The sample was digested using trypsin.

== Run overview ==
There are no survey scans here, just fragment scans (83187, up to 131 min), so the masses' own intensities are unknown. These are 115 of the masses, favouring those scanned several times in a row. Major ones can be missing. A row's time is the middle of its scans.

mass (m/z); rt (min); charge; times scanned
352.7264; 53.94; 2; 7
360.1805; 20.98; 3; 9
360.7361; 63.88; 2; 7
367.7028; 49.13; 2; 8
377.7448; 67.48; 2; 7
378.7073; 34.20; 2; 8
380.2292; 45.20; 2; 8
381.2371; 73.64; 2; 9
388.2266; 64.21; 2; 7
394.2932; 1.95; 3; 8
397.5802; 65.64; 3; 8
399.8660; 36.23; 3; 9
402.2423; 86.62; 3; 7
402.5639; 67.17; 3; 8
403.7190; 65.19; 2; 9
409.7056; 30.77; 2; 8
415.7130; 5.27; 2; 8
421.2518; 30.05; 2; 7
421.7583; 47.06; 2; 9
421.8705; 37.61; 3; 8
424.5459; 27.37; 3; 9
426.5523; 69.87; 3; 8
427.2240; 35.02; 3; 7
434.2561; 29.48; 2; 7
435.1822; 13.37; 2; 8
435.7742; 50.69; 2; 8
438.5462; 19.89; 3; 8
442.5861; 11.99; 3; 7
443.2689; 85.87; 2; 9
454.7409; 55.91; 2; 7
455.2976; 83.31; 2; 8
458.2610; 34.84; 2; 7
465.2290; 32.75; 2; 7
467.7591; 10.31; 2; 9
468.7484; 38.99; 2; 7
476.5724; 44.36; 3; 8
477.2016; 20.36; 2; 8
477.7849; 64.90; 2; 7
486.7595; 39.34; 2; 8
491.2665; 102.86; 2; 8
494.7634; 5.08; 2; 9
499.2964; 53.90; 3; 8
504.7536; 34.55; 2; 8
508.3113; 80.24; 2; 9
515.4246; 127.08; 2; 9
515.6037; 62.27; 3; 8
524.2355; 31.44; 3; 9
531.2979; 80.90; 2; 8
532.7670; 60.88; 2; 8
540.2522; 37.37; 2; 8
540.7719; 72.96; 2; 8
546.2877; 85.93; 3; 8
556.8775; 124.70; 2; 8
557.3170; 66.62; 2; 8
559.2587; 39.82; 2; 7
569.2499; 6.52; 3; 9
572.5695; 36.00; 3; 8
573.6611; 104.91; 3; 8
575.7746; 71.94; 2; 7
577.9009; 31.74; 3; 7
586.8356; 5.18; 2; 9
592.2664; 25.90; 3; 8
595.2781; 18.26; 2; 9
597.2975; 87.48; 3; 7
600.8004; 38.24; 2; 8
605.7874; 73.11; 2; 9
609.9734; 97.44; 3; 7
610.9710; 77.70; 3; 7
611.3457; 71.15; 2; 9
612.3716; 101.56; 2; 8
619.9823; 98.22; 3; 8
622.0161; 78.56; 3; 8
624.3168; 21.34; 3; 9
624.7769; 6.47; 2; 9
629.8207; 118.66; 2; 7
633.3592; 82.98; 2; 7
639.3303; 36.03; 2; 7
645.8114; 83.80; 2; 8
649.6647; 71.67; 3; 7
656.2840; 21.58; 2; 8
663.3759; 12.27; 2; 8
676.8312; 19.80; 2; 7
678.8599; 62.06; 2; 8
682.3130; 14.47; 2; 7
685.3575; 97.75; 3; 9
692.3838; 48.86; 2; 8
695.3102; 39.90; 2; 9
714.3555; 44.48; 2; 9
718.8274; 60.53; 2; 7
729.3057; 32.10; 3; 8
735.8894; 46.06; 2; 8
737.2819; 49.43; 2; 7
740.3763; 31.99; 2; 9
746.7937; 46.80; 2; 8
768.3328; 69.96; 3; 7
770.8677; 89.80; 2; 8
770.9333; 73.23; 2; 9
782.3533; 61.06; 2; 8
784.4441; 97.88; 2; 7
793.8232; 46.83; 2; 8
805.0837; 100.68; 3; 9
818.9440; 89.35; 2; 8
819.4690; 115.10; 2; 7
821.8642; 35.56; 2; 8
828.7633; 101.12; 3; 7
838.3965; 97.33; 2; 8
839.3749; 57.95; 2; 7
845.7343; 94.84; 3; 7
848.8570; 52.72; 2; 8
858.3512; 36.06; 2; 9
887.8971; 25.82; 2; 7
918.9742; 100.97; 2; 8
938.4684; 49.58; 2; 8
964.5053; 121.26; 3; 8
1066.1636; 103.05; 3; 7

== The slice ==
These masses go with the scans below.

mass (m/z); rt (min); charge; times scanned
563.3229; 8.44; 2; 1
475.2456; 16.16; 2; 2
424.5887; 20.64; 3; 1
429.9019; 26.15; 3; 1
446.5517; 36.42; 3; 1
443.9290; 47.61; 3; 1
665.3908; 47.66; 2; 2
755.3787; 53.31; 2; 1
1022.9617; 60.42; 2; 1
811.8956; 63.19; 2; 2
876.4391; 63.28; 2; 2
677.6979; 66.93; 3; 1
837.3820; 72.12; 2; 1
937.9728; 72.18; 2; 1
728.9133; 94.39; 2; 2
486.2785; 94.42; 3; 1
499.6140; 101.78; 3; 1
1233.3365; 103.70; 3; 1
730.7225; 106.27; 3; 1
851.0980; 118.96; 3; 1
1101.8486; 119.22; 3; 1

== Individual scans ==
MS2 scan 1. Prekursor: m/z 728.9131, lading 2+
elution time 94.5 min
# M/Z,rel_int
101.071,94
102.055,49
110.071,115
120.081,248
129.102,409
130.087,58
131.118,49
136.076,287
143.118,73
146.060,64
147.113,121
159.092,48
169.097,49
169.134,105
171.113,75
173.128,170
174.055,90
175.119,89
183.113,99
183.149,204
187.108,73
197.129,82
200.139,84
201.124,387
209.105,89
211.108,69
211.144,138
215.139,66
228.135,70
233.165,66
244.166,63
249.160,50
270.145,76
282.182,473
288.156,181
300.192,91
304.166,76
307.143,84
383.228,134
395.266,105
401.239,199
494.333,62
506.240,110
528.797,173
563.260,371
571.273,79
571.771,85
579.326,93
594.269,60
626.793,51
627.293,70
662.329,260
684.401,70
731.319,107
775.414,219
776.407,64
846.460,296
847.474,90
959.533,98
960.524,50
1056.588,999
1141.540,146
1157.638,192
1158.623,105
Annotation:
129.102 → y1-H2O
130.087 → y1-NH3
147.113 → y1
169.097 → internal-SV-H2O
173.128 → a2
183.113 → b2-H2O
183.149 → internal-PI-CO
187.108 → internal-SV
201.124 → b2
211.144 → internal-PI
270.145 → internal-SVT-H2O
282.182 → b3-H2O
288.156 → internal-SVT
300.192 → b3
307.143 → y2
383.228 → b4-H2O
395.266 → internal-PIAL
401.239 → b4
494.333 → internal-PIALV
506.240 → y5
528.797 → y11++
563.260 → y6
579.326 → y12++
662.329 → y7
775.414 → y8
959.533 → y10
1056.588 → y11
1157.638 → y12
Peptide matches: {"ISVTPIALVGGAAC[+57.0215]K": "firm"}

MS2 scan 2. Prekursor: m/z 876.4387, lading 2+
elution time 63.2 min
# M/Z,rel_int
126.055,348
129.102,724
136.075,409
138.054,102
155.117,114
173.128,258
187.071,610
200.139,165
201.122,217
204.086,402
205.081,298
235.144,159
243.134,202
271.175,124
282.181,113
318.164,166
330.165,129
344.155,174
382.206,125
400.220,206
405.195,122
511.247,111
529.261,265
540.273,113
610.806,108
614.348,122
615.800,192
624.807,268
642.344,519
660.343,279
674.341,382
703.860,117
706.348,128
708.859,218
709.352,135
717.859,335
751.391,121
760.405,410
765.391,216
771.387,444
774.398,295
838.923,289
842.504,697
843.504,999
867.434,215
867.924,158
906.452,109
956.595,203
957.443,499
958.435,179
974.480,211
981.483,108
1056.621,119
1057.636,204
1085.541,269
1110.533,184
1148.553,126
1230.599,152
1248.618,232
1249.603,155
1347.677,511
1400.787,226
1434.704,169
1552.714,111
Annotation:
136.075 → imm. Y
173.128 → internal-SI-CO
187.071 → y2-H2O
200.139 → b2
201.122 → internal-SI
205.081 → y2
243.134 → internal-EI
271.175 → b3
318.164 → y3
330.165 → internal-SIE
382.206 → b4-H2O
400.220 → b4
405.195 → y4
511.247 → b5-H2O
529.261 → b5
614.348 → a6
615.800 → b11-H2O++
624.807 → b11++
642.344 → b6
674.341 → b12++
708.859 → b13-H2O++
709.352 → b13-NH3++
717.859 → b13++
765.391 → b14-H2O++
771.387 → b7
774.398 → b14++
838.923 → b15++
867.434 → precursor-H2O++
867.924 → precursor-NH3++
957.443 → b9
981.483 → y9
1085.541 → b10
1110.533 → y10
1230.599 → b11-H2O
1248.618 → b11
1347.677 → b12
1434.704 → b13
1552.714 → y14
Peptide matches: {"KAAEEIEADKYVSIEG": "firm"}

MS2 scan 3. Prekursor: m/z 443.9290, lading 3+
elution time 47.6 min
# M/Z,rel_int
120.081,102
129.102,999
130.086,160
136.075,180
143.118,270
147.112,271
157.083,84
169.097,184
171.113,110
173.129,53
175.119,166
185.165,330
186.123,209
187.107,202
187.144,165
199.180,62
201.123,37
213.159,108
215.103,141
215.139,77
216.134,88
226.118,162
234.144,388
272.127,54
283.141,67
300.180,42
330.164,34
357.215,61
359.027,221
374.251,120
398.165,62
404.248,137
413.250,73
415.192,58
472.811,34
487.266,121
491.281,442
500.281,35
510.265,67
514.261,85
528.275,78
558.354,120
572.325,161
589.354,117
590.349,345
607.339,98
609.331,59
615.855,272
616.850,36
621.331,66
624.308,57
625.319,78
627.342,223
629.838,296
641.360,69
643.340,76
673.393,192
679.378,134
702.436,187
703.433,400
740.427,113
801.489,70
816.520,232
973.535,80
Annotation:
129.102 → y1-H2O
130.086 → y1-NH3
147.112 → y1
187.107 → a2
215.103 → b2
216.134 → y2-H2O
234.144 → y2
272.127 → b3
357.215 → internal-IVSG
404.248 → y4
413.250 → internal-GNKI
415.192 → internal-DGNK
472.811 → y9++
491.281 → y5
514.261 → b5
590.349 → y6
607.339 → y12-NH3++
609.331 → b6-H2O
615.855 → y12++
627.342 → b6
703.433 → y7
740.427 → b7
816.520 → y8
Peptide matches: {"VDGNKIIVSGISK": "firm"}

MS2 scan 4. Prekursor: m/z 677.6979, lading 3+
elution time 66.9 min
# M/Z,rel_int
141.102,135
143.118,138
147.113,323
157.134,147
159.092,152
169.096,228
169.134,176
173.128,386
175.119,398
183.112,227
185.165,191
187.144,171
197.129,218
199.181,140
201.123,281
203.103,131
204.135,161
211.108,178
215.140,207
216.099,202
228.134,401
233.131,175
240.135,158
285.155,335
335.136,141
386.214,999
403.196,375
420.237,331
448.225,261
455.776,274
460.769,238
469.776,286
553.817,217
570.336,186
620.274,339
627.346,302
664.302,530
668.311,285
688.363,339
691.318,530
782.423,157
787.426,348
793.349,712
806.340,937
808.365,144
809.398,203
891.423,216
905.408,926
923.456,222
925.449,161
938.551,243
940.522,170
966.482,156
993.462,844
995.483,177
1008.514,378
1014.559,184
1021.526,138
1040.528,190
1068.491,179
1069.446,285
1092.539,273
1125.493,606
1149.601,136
Annotation:
175.119 → y1
386.214 → y3
420.237 → b8++
460.769 → b9-H2O++
469.776 → b9++
553.817 → b11-H2O++
570.336 → b5
664.302 → y5
787.426 → y14++
793.349 → y6
938.551 → b9
993.462 → y8
1092.539 → y9
Peptide matches: {"RKDGIPATVVSIEYDPNR picked at isotope +1": "firm"}

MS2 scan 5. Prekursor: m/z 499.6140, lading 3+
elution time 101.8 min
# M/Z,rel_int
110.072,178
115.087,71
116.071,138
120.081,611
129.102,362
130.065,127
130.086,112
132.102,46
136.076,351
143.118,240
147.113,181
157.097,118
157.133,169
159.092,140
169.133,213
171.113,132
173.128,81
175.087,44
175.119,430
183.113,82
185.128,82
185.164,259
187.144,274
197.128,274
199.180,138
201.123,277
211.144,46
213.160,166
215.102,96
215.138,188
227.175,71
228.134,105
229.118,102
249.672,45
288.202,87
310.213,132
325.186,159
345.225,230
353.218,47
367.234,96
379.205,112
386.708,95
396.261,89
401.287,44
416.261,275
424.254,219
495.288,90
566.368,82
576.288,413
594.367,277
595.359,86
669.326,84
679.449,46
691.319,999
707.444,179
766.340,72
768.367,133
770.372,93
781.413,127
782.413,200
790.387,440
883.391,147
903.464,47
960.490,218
Annotation:
129.102 → a2
143.118 → internal-IG-CO
157.097 → b2
169.133 → internal-PV-CO
171.113 → internal-IG
175.119 → y1
185.164 → internal-VI-CO
197.128 → internal-PV
213.160 → internal-VI
215.102 → internal-VD
228.134 → b3
288.202 → y2
310.213 → internal-PVI
325.186 → b4
345.225 → y3
367.234 → internal-PVIG
396.261 → a5
416.261 → y4
424.254 → b5
576.288 → y5
679.449 → a8
691.319 → y6
707.444 → b8
790.387 → y7
903.464 → y8
960.490 → y9
Peptide matches: {"VGAPVIGLVDC[+57.0215]AGLR": "firm"}

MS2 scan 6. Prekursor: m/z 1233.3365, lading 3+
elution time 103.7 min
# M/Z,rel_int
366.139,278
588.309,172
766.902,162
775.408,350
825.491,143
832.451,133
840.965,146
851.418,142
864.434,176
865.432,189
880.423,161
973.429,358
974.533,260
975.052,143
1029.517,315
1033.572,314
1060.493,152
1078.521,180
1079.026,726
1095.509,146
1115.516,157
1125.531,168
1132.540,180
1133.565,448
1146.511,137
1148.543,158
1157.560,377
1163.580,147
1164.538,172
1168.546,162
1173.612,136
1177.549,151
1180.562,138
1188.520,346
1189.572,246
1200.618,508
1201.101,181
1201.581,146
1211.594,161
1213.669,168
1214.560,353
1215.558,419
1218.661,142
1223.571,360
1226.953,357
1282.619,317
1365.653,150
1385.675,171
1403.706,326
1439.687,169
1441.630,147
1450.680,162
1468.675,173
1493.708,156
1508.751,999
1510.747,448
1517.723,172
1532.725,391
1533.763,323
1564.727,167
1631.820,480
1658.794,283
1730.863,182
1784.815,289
Annotation:
766.902 → y14++
775.408 → y7
825.491 → b8
832.451 → b17-NH3++
840.965 → b17++
974.533 → b20-H2O++
975.052 → b20-NH3++
1403.706 → y13
1631.820 → y15
Peptide matches: {"LIGSAQRVPTPTGSTTILTAVVEGNVTKEQINAAMK picked at isotope +2": "tentative", "LIGSAQRVPTPTGSTTILTAVVEGN[+0.9840]VTKEQINAAMK picked at isotope +1": "speculative"}

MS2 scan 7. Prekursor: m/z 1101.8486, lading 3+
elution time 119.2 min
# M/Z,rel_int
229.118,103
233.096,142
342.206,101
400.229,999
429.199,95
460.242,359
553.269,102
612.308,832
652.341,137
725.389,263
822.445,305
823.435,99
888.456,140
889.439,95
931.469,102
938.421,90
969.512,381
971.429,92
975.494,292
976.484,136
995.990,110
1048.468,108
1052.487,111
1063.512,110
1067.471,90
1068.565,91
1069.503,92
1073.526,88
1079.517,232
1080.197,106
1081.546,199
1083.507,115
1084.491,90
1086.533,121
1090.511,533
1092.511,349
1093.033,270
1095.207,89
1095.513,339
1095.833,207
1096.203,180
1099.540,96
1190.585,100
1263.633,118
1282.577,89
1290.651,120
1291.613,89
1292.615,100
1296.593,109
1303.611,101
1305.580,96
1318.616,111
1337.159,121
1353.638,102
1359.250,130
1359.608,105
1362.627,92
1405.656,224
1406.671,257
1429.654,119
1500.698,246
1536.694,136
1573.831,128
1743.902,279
Annotation:
400.229 → y3
429.199 → b4
612.308 → y5
725.389 → y6
888.456 → y7
975.494 → y8
1090.511 → y9
1095.833 → precursor-H2O+++
1303.611 → y22++
1405.656 → y12
1406.671 → y12 M+1
1429.654 → y25-NH3++
1536.694 → y13
Peptide matches: {"ALEDPN[+0.9840]GPWGDKIMELMDTVDSYIPDPQR": "tentative", "ALEDPNGPWGDKIMELMDTVDSYIPDPQR picked at isotope +1": "speculative"}

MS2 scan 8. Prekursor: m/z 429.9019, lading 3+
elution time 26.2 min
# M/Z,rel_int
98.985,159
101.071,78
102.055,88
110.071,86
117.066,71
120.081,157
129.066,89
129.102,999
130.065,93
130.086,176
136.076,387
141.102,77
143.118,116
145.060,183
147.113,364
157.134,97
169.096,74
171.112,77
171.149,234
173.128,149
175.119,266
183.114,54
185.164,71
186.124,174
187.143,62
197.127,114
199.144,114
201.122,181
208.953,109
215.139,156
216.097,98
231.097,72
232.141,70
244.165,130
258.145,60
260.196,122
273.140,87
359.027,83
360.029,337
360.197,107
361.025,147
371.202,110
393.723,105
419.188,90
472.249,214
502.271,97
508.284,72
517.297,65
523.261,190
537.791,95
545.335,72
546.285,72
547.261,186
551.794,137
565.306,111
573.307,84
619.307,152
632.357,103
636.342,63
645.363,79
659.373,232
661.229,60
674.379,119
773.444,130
Annotation:
101.071 → imm. Q
102.055 → imm. E
129.102 → y1-H2O
130.086 → y1-NH3
147.113 → y1
258.145 → y2-NH3
360.197 → y6++
371.202 → b3
472.249 → b4
517.297 → y4
Peptide matches: {"RVDTPTTLEQK": "good"}

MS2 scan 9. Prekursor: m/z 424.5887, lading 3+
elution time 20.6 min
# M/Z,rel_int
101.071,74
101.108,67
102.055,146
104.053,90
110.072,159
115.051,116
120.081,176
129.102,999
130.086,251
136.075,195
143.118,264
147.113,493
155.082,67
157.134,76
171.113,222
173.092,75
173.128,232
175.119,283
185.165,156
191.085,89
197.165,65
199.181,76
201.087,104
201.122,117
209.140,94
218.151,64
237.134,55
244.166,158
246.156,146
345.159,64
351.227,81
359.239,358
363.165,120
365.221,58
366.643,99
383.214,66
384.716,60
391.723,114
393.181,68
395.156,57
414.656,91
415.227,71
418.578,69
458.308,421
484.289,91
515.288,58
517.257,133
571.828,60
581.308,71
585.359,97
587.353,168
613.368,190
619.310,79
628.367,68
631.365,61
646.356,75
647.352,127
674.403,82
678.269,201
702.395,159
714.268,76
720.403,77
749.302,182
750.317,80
Annotation:
101.108 → a1
102.055 → imm. E
175.119 → y1
246.156 → y2
359.239 → y3
418.578 → precursor-NH3+++
458.308 → y4
515.288 → y9++
571.828 → y10++
587.353 → y5
613.368 → b5
Peptide matches: {"KIKENAEVLAR picked at isotope +1": "firm"}

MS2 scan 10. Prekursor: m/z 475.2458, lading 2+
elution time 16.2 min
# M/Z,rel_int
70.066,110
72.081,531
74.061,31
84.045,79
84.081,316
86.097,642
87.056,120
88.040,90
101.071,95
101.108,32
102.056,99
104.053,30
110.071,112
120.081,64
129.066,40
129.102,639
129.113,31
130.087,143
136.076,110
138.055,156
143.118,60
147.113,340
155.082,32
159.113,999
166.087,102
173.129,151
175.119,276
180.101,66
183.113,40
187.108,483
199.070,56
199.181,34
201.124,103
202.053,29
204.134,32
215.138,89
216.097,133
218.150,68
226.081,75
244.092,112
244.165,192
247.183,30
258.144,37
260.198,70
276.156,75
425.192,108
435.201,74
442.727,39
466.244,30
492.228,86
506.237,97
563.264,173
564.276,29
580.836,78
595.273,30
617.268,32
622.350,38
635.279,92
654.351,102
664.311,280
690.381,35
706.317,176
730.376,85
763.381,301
Annotation:
72.081 → imm. V
74.061 → imm. T
84.045 → imm. E-H2O
84.081 → imm. K-NH3
101.108 → imm. K
102.056 → imm. E
129.102 → y1-H2O
130.087 → y1-NH3
147.113 → y1
159.113 → a2
187.108 → b2
258.144 → y2-H2O
276.156 → y2
466.244 → precursor-H2O++
506.237 → y4
617.268 → y5-H2O
635.279 → y5
763.381 → y6
Peptide matches: {"VSKETEEK": "fair"}

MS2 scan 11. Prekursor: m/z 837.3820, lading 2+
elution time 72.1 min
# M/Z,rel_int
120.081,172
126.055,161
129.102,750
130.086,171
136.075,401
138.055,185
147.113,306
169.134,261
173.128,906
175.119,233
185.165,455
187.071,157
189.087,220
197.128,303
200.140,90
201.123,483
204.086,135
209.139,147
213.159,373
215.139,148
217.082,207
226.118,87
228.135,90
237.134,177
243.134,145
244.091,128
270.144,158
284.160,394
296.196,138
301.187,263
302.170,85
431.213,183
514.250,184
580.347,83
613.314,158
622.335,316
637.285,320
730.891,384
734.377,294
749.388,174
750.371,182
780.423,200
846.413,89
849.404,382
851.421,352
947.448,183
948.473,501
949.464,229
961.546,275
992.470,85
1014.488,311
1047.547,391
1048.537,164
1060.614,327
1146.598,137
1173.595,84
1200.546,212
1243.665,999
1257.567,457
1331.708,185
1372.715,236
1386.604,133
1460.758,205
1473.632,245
Annotation: nothing assigned
Peptide matches: no confident match

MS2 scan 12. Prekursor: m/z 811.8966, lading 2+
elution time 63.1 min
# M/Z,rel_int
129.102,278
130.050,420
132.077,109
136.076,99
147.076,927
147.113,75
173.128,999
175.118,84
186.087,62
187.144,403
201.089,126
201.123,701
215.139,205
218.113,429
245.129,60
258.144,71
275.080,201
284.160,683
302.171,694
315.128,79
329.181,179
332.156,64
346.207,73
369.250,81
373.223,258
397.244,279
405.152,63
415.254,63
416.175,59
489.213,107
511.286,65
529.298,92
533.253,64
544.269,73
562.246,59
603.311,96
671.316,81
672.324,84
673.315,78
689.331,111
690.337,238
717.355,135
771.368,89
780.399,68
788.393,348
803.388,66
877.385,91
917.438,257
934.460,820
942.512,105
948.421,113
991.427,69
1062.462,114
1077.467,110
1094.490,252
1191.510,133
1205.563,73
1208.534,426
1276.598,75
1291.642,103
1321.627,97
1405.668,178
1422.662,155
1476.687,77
Annotation:
130.050 → y1-NH3
147.076 → y1
173.128 → a2
186.087 → internal-NA
187.144 → internal-TI-CO
201.089 → y2-NH3
201.123 → b2
215.139 → internal-TI
218.113 → y2
245.129 → internal-PF
275.080 → internal-NC[+57.0215]
284.160 → b3-H2O
302.171 → b3
315.128 → y3-NH3
329.181 → internal-TIN
332.156 → y3
373.223 → internal-PFK
397.244 → b4-H2O
415.254 → b4
416.175 → internal-TENA
489.213 → internal-TINC[+57.0215]
511.286 → b5-H2O
529.298 → b5
533.253 → internal-C[+57.0215]PFK
562.246 → y5
603.311 → internal-PFKTE
671.316 → b6-H2O
672.324 → y6-H2O
673.315 → y6-NH3
689.331 → b6
690.337 → y6
717.355 → internal-PFKTEN
803.388 → precursor-NH3++
917.438 → y8-NH3
934.460 → y8
1077.467 → y9-NH3
1094.490 → y9
1191.510 → y10-NH3
1208.534 → y10
1291.642 → b11
1321.627 → y11
1405.668 → b12
1422.662 → y12
Peptide matches: {"TVTINC[+57.0215]PFKTENAQ": "firm"}

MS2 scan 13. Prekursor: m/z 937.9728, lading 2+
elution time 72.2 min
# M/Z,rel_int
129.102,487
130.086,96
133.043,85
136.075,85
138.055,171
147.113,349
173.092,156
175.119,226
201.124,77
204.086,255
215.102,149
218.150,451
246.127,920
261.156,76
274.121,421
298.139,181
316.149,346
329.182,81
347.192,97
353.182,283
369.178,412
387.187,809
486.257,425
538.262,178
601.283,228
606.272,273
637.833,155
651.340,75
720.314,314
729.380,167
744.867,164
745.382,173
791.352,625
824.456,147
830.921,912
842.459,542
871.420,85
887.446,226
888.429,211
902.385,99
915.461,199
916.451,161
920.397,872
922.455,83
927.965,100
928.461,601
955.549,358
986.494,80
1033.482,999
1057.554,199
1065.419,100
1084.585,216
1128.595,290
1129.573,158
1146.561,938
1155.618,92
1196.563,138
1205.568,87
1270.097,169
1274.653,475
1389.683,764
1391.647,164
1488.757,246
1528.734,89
Annotation:
129.102 → y1-H2O
130.086 → y1-NH3
147.113 → y1
173.092 → internal-TA
201.124 → y2-NH3
215.102 → b2
218.150 → y2
298.139 → b3-H2O
316.149 → b3
329.182 → y3-H2O
347.192 → y3
369.178 → b4-H2O
387.187 → b4
486.257 → b5
601.283 → b6
606.272 → y6
637.833 → y12++
720.314 → y7
729.380 → b7
791.352 → y8
824.456 → b8-H2O
830.921 → y16++
842.459 → b8
888.429 → y17++
902.385 → y9-H2O
920.397 → y9
955.549 → b9
1033.482 → y10
1084.585 → b10
1146.561 → y11
1155.618 → b11
1274.653 → y12
1389.683 → y13
1488.757 → y14
1528.734 → b15
Peptide matches: {"VDTAVDKLLEANGSDEAK": "firm"}

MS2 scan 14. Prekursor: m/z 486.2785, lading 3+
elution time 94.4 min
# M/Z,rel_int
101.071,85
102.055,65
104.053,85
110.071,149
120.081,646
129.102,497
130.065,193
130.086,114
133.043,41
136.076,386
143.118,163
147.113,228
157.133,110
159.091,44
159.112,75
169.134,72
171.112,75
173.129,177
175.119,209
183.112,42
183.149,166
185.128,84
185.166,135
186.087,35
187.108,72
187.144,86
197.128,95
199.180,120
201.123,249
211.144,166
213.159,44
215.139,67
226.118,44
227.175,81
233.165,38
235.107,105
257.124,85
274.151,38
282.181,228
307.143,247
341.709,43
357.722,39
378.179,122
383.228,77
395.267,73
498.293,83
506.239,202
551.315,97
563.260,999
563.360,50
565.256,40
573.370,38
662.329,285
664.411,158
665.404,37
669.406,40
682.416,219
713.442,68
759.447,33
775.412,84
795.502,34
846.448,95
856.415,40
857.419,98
The same neutral mass as scan 1, in a different charge state and at about the same time. Recurring here: scan 1's b2, y1, y2, y5, y6, y7 and y8.
Annotation:
129.102 → y1-H2O
130.086 → y1-NH3
133.043 → imm. C(cam)
147.113 → y1
157.133 → internal-IA-CO
159.112 → internal-SV-CO
173.129 → a2
183.112 → b2-H2O
183.149 → internal-PI-CO
185.128 → internal-IA
185.166 → internal-LV-CO
186.087 → internal-GGA
187.108 → internal-SV
201.123 → b2
211.144 → internal-PI
213.159 → internal-LV
257.124 → internal-GGAA
282.181 → b3-H2O
307.143 → y2
378.179 → y3
383.228 → b4-H2O
395.267 → internal-PIAL
498.293 → b5
506.239 → y5
563.260 → y6
662.329 → y7
682.416 → b7
775.412 → y8
795.502 → b8
846.448 → y9
Peptide matches: {"ISVTPIALVGGAAC[+57.0215]K": "firm"}

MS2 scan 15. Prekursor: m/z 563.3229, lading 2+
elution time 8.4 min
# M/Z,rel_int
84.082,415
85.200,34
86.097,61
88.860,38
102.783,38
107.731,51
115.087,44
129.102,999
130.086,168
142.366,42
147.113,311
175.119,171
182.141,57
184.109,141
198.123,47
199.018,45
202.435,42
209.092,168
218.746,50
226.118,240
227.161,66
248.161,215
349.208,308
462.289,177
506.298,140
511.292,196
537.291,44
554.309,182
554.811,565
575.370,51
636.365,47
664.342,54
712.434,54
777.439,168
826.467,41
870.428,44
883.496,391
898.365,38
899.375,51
Annotation:
84.082 → imm. K-NH3
86.097 → imm. L/I
129.102 → y1-H2O
130.086 → y1-NH3
147.113 → y1
226.118 → b2-NH3
248.161 → y2
349.208 → y3
462.289 → y4
506.298 → y9++
554.309 → precursor-H2O++
554.811 → precursor-NH3++
575.370 → y5
664.342 → b6
712.434 → y6
777.439 → b7
826.467 → y7
883.496 → y8
Peptide matches: {"NKGNHIITTK": "firm"}

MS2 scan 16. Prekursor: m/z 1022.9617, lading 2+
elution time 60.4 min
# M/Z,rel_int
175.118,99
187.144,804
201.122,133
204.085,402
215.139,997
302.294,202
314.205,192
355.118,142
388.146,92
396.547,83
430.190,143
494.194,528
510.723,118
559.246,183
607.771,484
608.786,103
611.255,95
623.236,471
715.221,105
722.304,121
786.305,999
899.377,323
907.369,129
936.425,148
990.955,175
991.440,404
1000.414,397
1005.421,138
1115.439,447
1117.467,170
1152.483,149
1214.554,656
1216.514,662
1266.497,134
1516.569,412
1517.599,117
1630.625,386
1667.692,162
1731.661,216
Annotation:
175.118 → y1
187.144 → a2
201.122 → internal-VT
215.139 → b2
314.205 → b3
388.146 → internal-TNGD
494.194 → y4
559.246 → y5-CH4SO
623.236 → y5
722.304 → y6-CH4SO
786.305 → y6
899.377 → y7
907.369 → y16-NH3++
990.955 → precursor-CH4SO++
1000.414 → y8
1115.439 → y9
1216.514 → y10
1630.625 → y14
1667.692 → y15-CH4SO
Peptide matches: {"TIVTNGDQTDTIYEGM[+15.9949]DR": "good"}

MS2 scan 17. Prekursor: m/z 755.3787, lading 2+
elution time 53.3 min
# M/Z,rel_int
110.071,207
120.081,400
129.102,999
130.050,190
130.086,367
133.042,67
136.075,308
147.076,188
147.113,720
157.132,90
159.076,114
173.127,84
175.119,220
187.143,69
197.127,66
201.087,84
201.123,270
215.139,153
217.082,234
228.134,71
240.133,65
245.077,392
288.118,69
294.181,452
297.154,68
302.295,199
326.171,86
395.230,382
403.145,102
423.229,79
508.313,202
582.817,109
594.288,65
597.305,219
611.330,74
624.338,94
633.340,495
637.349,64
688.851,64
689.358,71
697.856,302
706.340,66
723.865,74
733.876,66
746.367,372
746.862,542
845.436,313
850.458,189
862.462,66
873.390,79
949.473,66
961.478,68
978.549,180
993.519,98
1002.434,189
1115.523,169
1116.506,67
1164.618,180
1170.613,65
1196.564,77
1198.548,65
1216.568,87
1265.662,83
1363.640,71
Annotation: nothing assigned
Peptide matches: none found

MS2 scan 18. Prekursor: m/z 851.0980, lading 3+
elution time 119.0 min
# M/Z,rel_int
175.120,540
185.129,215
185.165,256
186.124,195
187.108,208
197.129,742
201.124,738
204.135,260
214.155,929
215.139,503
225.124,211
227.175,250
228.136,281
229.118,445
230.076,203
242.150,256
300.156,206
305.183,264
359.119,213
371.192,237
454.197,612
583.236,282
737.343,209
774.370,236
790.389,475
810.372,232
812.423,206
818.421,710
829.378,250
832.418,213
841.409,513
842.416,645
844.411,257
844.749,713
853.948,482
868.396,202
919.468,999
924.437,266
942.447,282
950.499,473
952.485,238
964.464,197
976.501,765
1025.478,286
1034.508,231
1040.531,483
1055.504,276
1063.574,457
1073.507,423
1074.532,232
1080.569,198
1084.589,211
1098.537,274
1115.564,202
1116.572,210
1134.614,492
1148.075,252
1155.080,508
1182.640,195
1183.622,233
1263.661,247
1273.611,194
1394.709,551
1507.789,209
Annotation:
185.129 → internal-AI
186.124 → y2-H2O
187.108 → y2-NH3
197.129 → internal-IT-H2O
201.124 → internal-VT
204.135 → y2
214.155 → a2
215.139 → internal-IT
225.124 → b2-NH3
228.136 → internal-IN
230.076 → internal-ND
242.150 → b2
305.183 → y3
359.119 → internal-NDE
454.197 → b4-NH3
583.236 → b5-NH3
818.421 → y15++
832.418 → y8-NH3
844.749 → precursor-H2O+++
853.948 → y16++
919.468 → y17++
950.499 → y9
1025.478 → b9-H2O
1040.531 → y19++
1063.574 → y10
1134.614 → y11
1263.661 → y12
1394.709 → y13
1507.789 → y14
Peptide matches: {"QINDEIMAQIMEAITKMEGVTGK picked at isotope +1": "firm"}

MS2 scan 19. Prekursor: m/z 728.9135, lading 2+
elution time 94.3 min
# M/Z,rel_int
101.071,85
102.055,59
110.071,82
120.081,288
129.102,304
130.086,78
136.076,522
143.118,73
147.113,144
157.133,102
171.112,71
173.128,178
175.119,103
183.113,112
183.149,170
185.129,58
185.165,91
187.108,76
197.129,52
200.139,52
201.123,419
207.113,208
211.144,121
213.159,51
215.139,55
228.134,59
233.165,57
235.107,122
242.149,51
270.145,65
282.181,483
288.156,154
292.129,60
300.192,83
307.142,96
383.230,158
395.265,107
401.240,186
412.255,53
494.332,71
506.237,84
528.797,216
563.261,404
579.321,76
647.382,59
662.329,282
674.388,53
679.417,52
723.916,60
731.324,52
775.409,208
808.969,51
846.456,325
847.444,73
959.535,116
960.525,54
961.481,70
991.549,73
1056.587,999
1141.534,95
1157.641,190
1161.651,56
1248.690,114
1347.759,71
Same precursor as scan 1 and at about the same time. The peaks in common include scan 1's y6, y7, y8, y10, y11, y11++, y12 and y12++.
Annotation:
129.102 → y1-H2O
130.086 → y1-NH3
147.113 → y1
157.133 → internal-IA-CO
173.128 → a2
183.113 → b2-H2O
183.149 → internal-PI-CO
185.129 → internal-IA
185.165 → internal-LV-CO
187.108 → internal-SV
201.123 → b2
211.144 → internal-PI
213.159 → internal-LV
270.145 → internal-SVT-H2O
282.181 → b3-H2O
288.156 → internal-SVT
300.192 → b3
307.142 → y2
383.230 → b4-H2O
395.265 → internal-PIAL
401.240 → b4
494.332 → internal-PIALV
506.237 → y5
528.797 → y11++
563.261 → y6
579.321 → y12++
662.329 → y7
775.409 → y8
846.456 → y9
959.535 → y10
1056.587 → y11
1157.641 → y12
Peptide matches: {"ISVTPIALVGGAAC[+57.0215]K": "firm"}

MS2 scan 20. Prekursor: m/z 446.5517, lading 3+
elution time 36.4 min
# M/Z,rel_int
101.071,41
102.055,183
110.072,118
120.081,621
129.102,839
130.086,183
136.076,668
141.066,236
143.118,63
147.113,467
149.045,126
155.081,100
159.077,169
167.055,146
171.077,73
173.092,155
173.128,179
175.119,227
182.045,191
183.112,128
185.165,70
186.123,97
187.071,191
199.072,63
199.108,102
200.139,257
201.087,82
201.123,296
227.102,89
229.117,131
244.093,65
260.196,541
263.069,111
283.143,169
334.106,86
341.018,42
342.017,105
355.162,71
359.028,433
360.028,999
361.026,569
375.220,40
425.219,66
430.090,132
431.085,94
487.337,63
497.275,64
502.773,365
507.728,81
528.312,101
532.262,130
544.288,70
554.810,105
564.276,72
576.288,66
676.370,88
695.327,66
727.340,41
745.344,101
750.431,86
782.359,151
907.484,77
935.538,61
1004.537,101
Annotation:
101.071 → imm. Q
102.055 → imm. E
120.081 → imm. F
129.102 → y1-H2O
130.086 → y1-NH3
147.113 → y1
159.077 → a2
187.071 → b2
260.196 → y2
334.106 → b3
355.162 → internal-PEQ
375.220 → y3
425.219 → precursor-CH4SO+++
502.773 → y8++
544.288 → y9-CH4SO++
576.288 → y9++
745.344 → internal-PEQFKD
907.484 → y7
1004.537 → y8
Peptide matches: {"ADM[+15.9949]PEQFKDLK": "firm"}

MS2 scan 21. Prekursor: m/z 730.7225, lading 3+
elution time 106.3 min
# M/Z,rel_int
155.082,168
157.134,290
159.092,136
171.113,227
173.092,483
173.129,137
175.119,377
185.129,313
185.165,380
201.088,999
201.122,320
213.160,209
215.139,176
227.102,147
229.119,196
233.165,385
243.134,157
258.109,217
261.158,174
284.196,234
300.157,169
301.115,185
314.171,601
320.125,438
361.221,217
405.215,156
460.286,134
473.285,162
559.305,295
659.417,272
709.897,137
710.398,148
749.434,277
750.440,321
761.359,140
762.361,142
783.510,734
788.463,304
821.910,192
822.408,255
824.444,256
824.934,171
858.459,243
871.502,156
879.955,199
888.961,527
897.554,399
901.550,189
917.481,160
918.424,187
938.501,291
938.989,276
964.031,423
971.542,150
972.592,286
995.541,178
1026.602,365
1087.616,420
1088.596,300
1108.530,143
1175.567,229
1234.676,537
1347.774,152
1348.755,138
Annotation:
173.092 → a2
175.119 → y1
201.088 → b2
300.157 → internal-DAL
301.115 → internal-NDA
314.171 → b3
659.417 → y6
709.897 → y13++
710.398 → y13++ M+1
788.463 → y7
824.444 → y15++
879.955 → y16-H2O++
888.961 → y16++
901.550 → y8
938.501 → y17++
972.592 → y9
1087.616 → y10
1234.676 → y11
1347.774 → y12
Peptide matches: {"AELVENDALFDALETGVVKR picked at isotope +1": "firm"}

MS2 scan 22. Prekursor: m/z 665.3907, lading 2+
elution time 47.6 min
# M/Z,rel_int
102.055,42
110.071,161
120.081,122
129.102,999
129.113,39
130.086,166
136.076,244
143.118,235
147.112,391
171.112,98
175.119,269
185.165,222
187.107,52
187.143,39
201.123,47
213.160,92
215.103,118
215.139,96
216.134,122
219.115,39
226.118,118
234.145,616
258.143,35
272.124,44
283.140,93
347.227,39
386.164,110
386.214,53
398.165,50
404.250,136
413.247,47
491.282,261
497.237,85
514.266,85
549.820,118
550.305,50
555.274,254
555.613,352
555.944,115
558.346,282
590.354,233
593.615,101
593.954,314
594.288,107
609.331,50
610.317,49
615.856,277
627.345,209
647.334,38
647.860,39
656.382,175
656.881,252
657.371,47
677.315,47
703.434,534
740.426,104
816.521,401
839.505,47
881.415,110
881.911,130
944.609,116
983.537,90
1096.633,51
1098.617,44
Same neutral mass as scan 3, at another charge and at about the same time. The peaks in common include that scan's y1, y2, y4, y5, y6, y7, y8 and y12++.
Annotation:
129.102 → y1-H2O
130.086 → y1-NH3
143.118 → internal-GI-CO
147.112 → y1
171.112 → internal-GI
185.165 → internal-IV-CO
187.107 → a2
201.123 → internal-IS
213.160 → internal-IV
215.103 → b2
216.134 → y2-H2O
234.145 → y2
258.143 → internal-SGI
272.124 → b3
347.227 → y3
386.164 → b4
404.250 → y4
491.282 → y5
497.237 → b5-NH3
514.266 → b5
549.820 → y11-NH3++
558.346 → y11++
590.354 → y6
609.331 → b6-H2O
610.317 → b6-NH3
615.856 → y12++
627.345 → b6
656.382 → precursor-H2O++
656.881 → precursor-NH3++
703.434 → y7
740.426 → b7
816.521 → y8
839.505 → b8
944.609 → y9
983.537 → b10
1096.633 → b11
Peptide matches: {"VDGNKIIVSGISK": "firm"}

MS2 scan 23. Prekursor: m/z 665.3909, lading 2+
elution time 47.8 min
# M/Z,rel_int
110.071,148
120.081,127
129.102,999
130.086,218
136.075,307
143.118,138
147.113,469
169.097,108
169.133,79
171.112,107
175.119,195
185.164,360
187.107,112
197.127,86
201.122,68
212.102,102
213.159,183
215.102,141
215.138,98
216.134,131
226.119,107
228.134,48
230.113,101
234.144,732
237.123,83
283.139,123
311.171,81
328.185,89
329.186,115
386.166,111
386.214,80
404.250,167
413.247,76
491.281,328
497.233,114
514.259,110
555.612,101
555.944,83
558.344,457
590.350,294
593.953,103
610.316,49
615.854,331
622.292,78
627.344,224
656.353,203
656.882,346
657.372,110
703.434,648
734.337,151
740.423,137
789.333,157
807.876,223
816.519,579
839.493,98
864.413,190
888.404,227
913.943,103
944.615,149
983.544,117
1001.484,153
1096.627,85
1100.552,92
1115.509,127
The same precursor as scan 22 and at about the same time. Shared peaks include that scan's y4, y5, y6, y7, y8, y9, y11++ and y12++.
Annotation:
129.102 → y1-H2O
130.086 → y1-NH3
143.118 → internal-GI-CO
147.113 → y1
171.112 → internal-GI
185.164 → internal-IV-CO
187.107 → a2
201.122 → internal-IS
213.159 → internal-IV
215.102 → b2
216.134 → y2-H2O
234.144 → y2
386.166 → b4
404.250 → y4
413.247 → internal-GNKI
491.281 → y5
497.233 → b5-NH3
514.259 → b5
558.344 → y11++
590.350 → y6
610.316 → b6-NH3
615.854 → y12++
627.344 → b6
656.882 → precursor-NH3++
703.434 → y7
740.423 → b7
816.519 → y8
839.493 → b8
944.615 → y9
983.544 → b10
1096.627 → b11
Peptide matches: {"VDGNKIIVSGISK": "firm"}

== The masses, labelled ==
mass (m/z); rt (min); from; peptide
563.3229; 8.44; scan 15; NKGNHIITTK
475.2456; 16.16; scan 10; VSKETEEK (uncertain)
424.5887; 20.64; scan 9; KIKENAEVLAR picked at isotope +1
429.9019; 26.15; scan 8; RVDTPTTLEQK
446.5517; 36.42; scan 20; ADM[+15.9949]PEQFKDLK
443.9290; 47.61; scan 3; VDGNKIIVSGISK
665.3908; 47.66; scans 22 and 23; VDGNKIIVSGISK
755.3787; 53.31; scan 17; unknown
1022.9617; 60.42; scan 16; TIVTNGDQTDTIYEGM[+15.9949]DR
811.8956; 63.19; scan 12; TVTINC[+57.0215]PFKTENAQ
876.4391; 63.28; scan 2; KAAEEIEADKYVSIEG
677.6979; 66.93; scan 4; RKDGIPATVVSIEYDPNR picked at isotope +1
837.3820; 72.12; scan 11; unknown
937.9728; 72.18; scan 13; VDTAVDKLLEANGSDEAK
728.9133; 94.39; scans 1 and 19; ISVTPIALVGGAAC[+57.0215]K
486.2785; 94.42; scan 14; ISVTPIALVGGAAC[+57.0215]K
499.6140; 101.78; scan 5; VGAPVIGLVDC[+57.0215]AGLR
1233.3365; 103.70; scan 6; LIGSAQRVPTPTGSTTILTAVVEGNVTKEQINAAMK picked at isotope +2 (only a guess)
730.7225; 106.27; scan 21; AELVENDALFDALETGVVKR picked at isotope +1
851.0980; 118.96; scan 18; QINDEIMAQIMEAITKMEGVTGK picked at isotope +1
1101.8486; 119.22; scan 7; ALEDPN[+0.9840]GPWGDKIMELMDTVDSYIPDPQR (uncertain)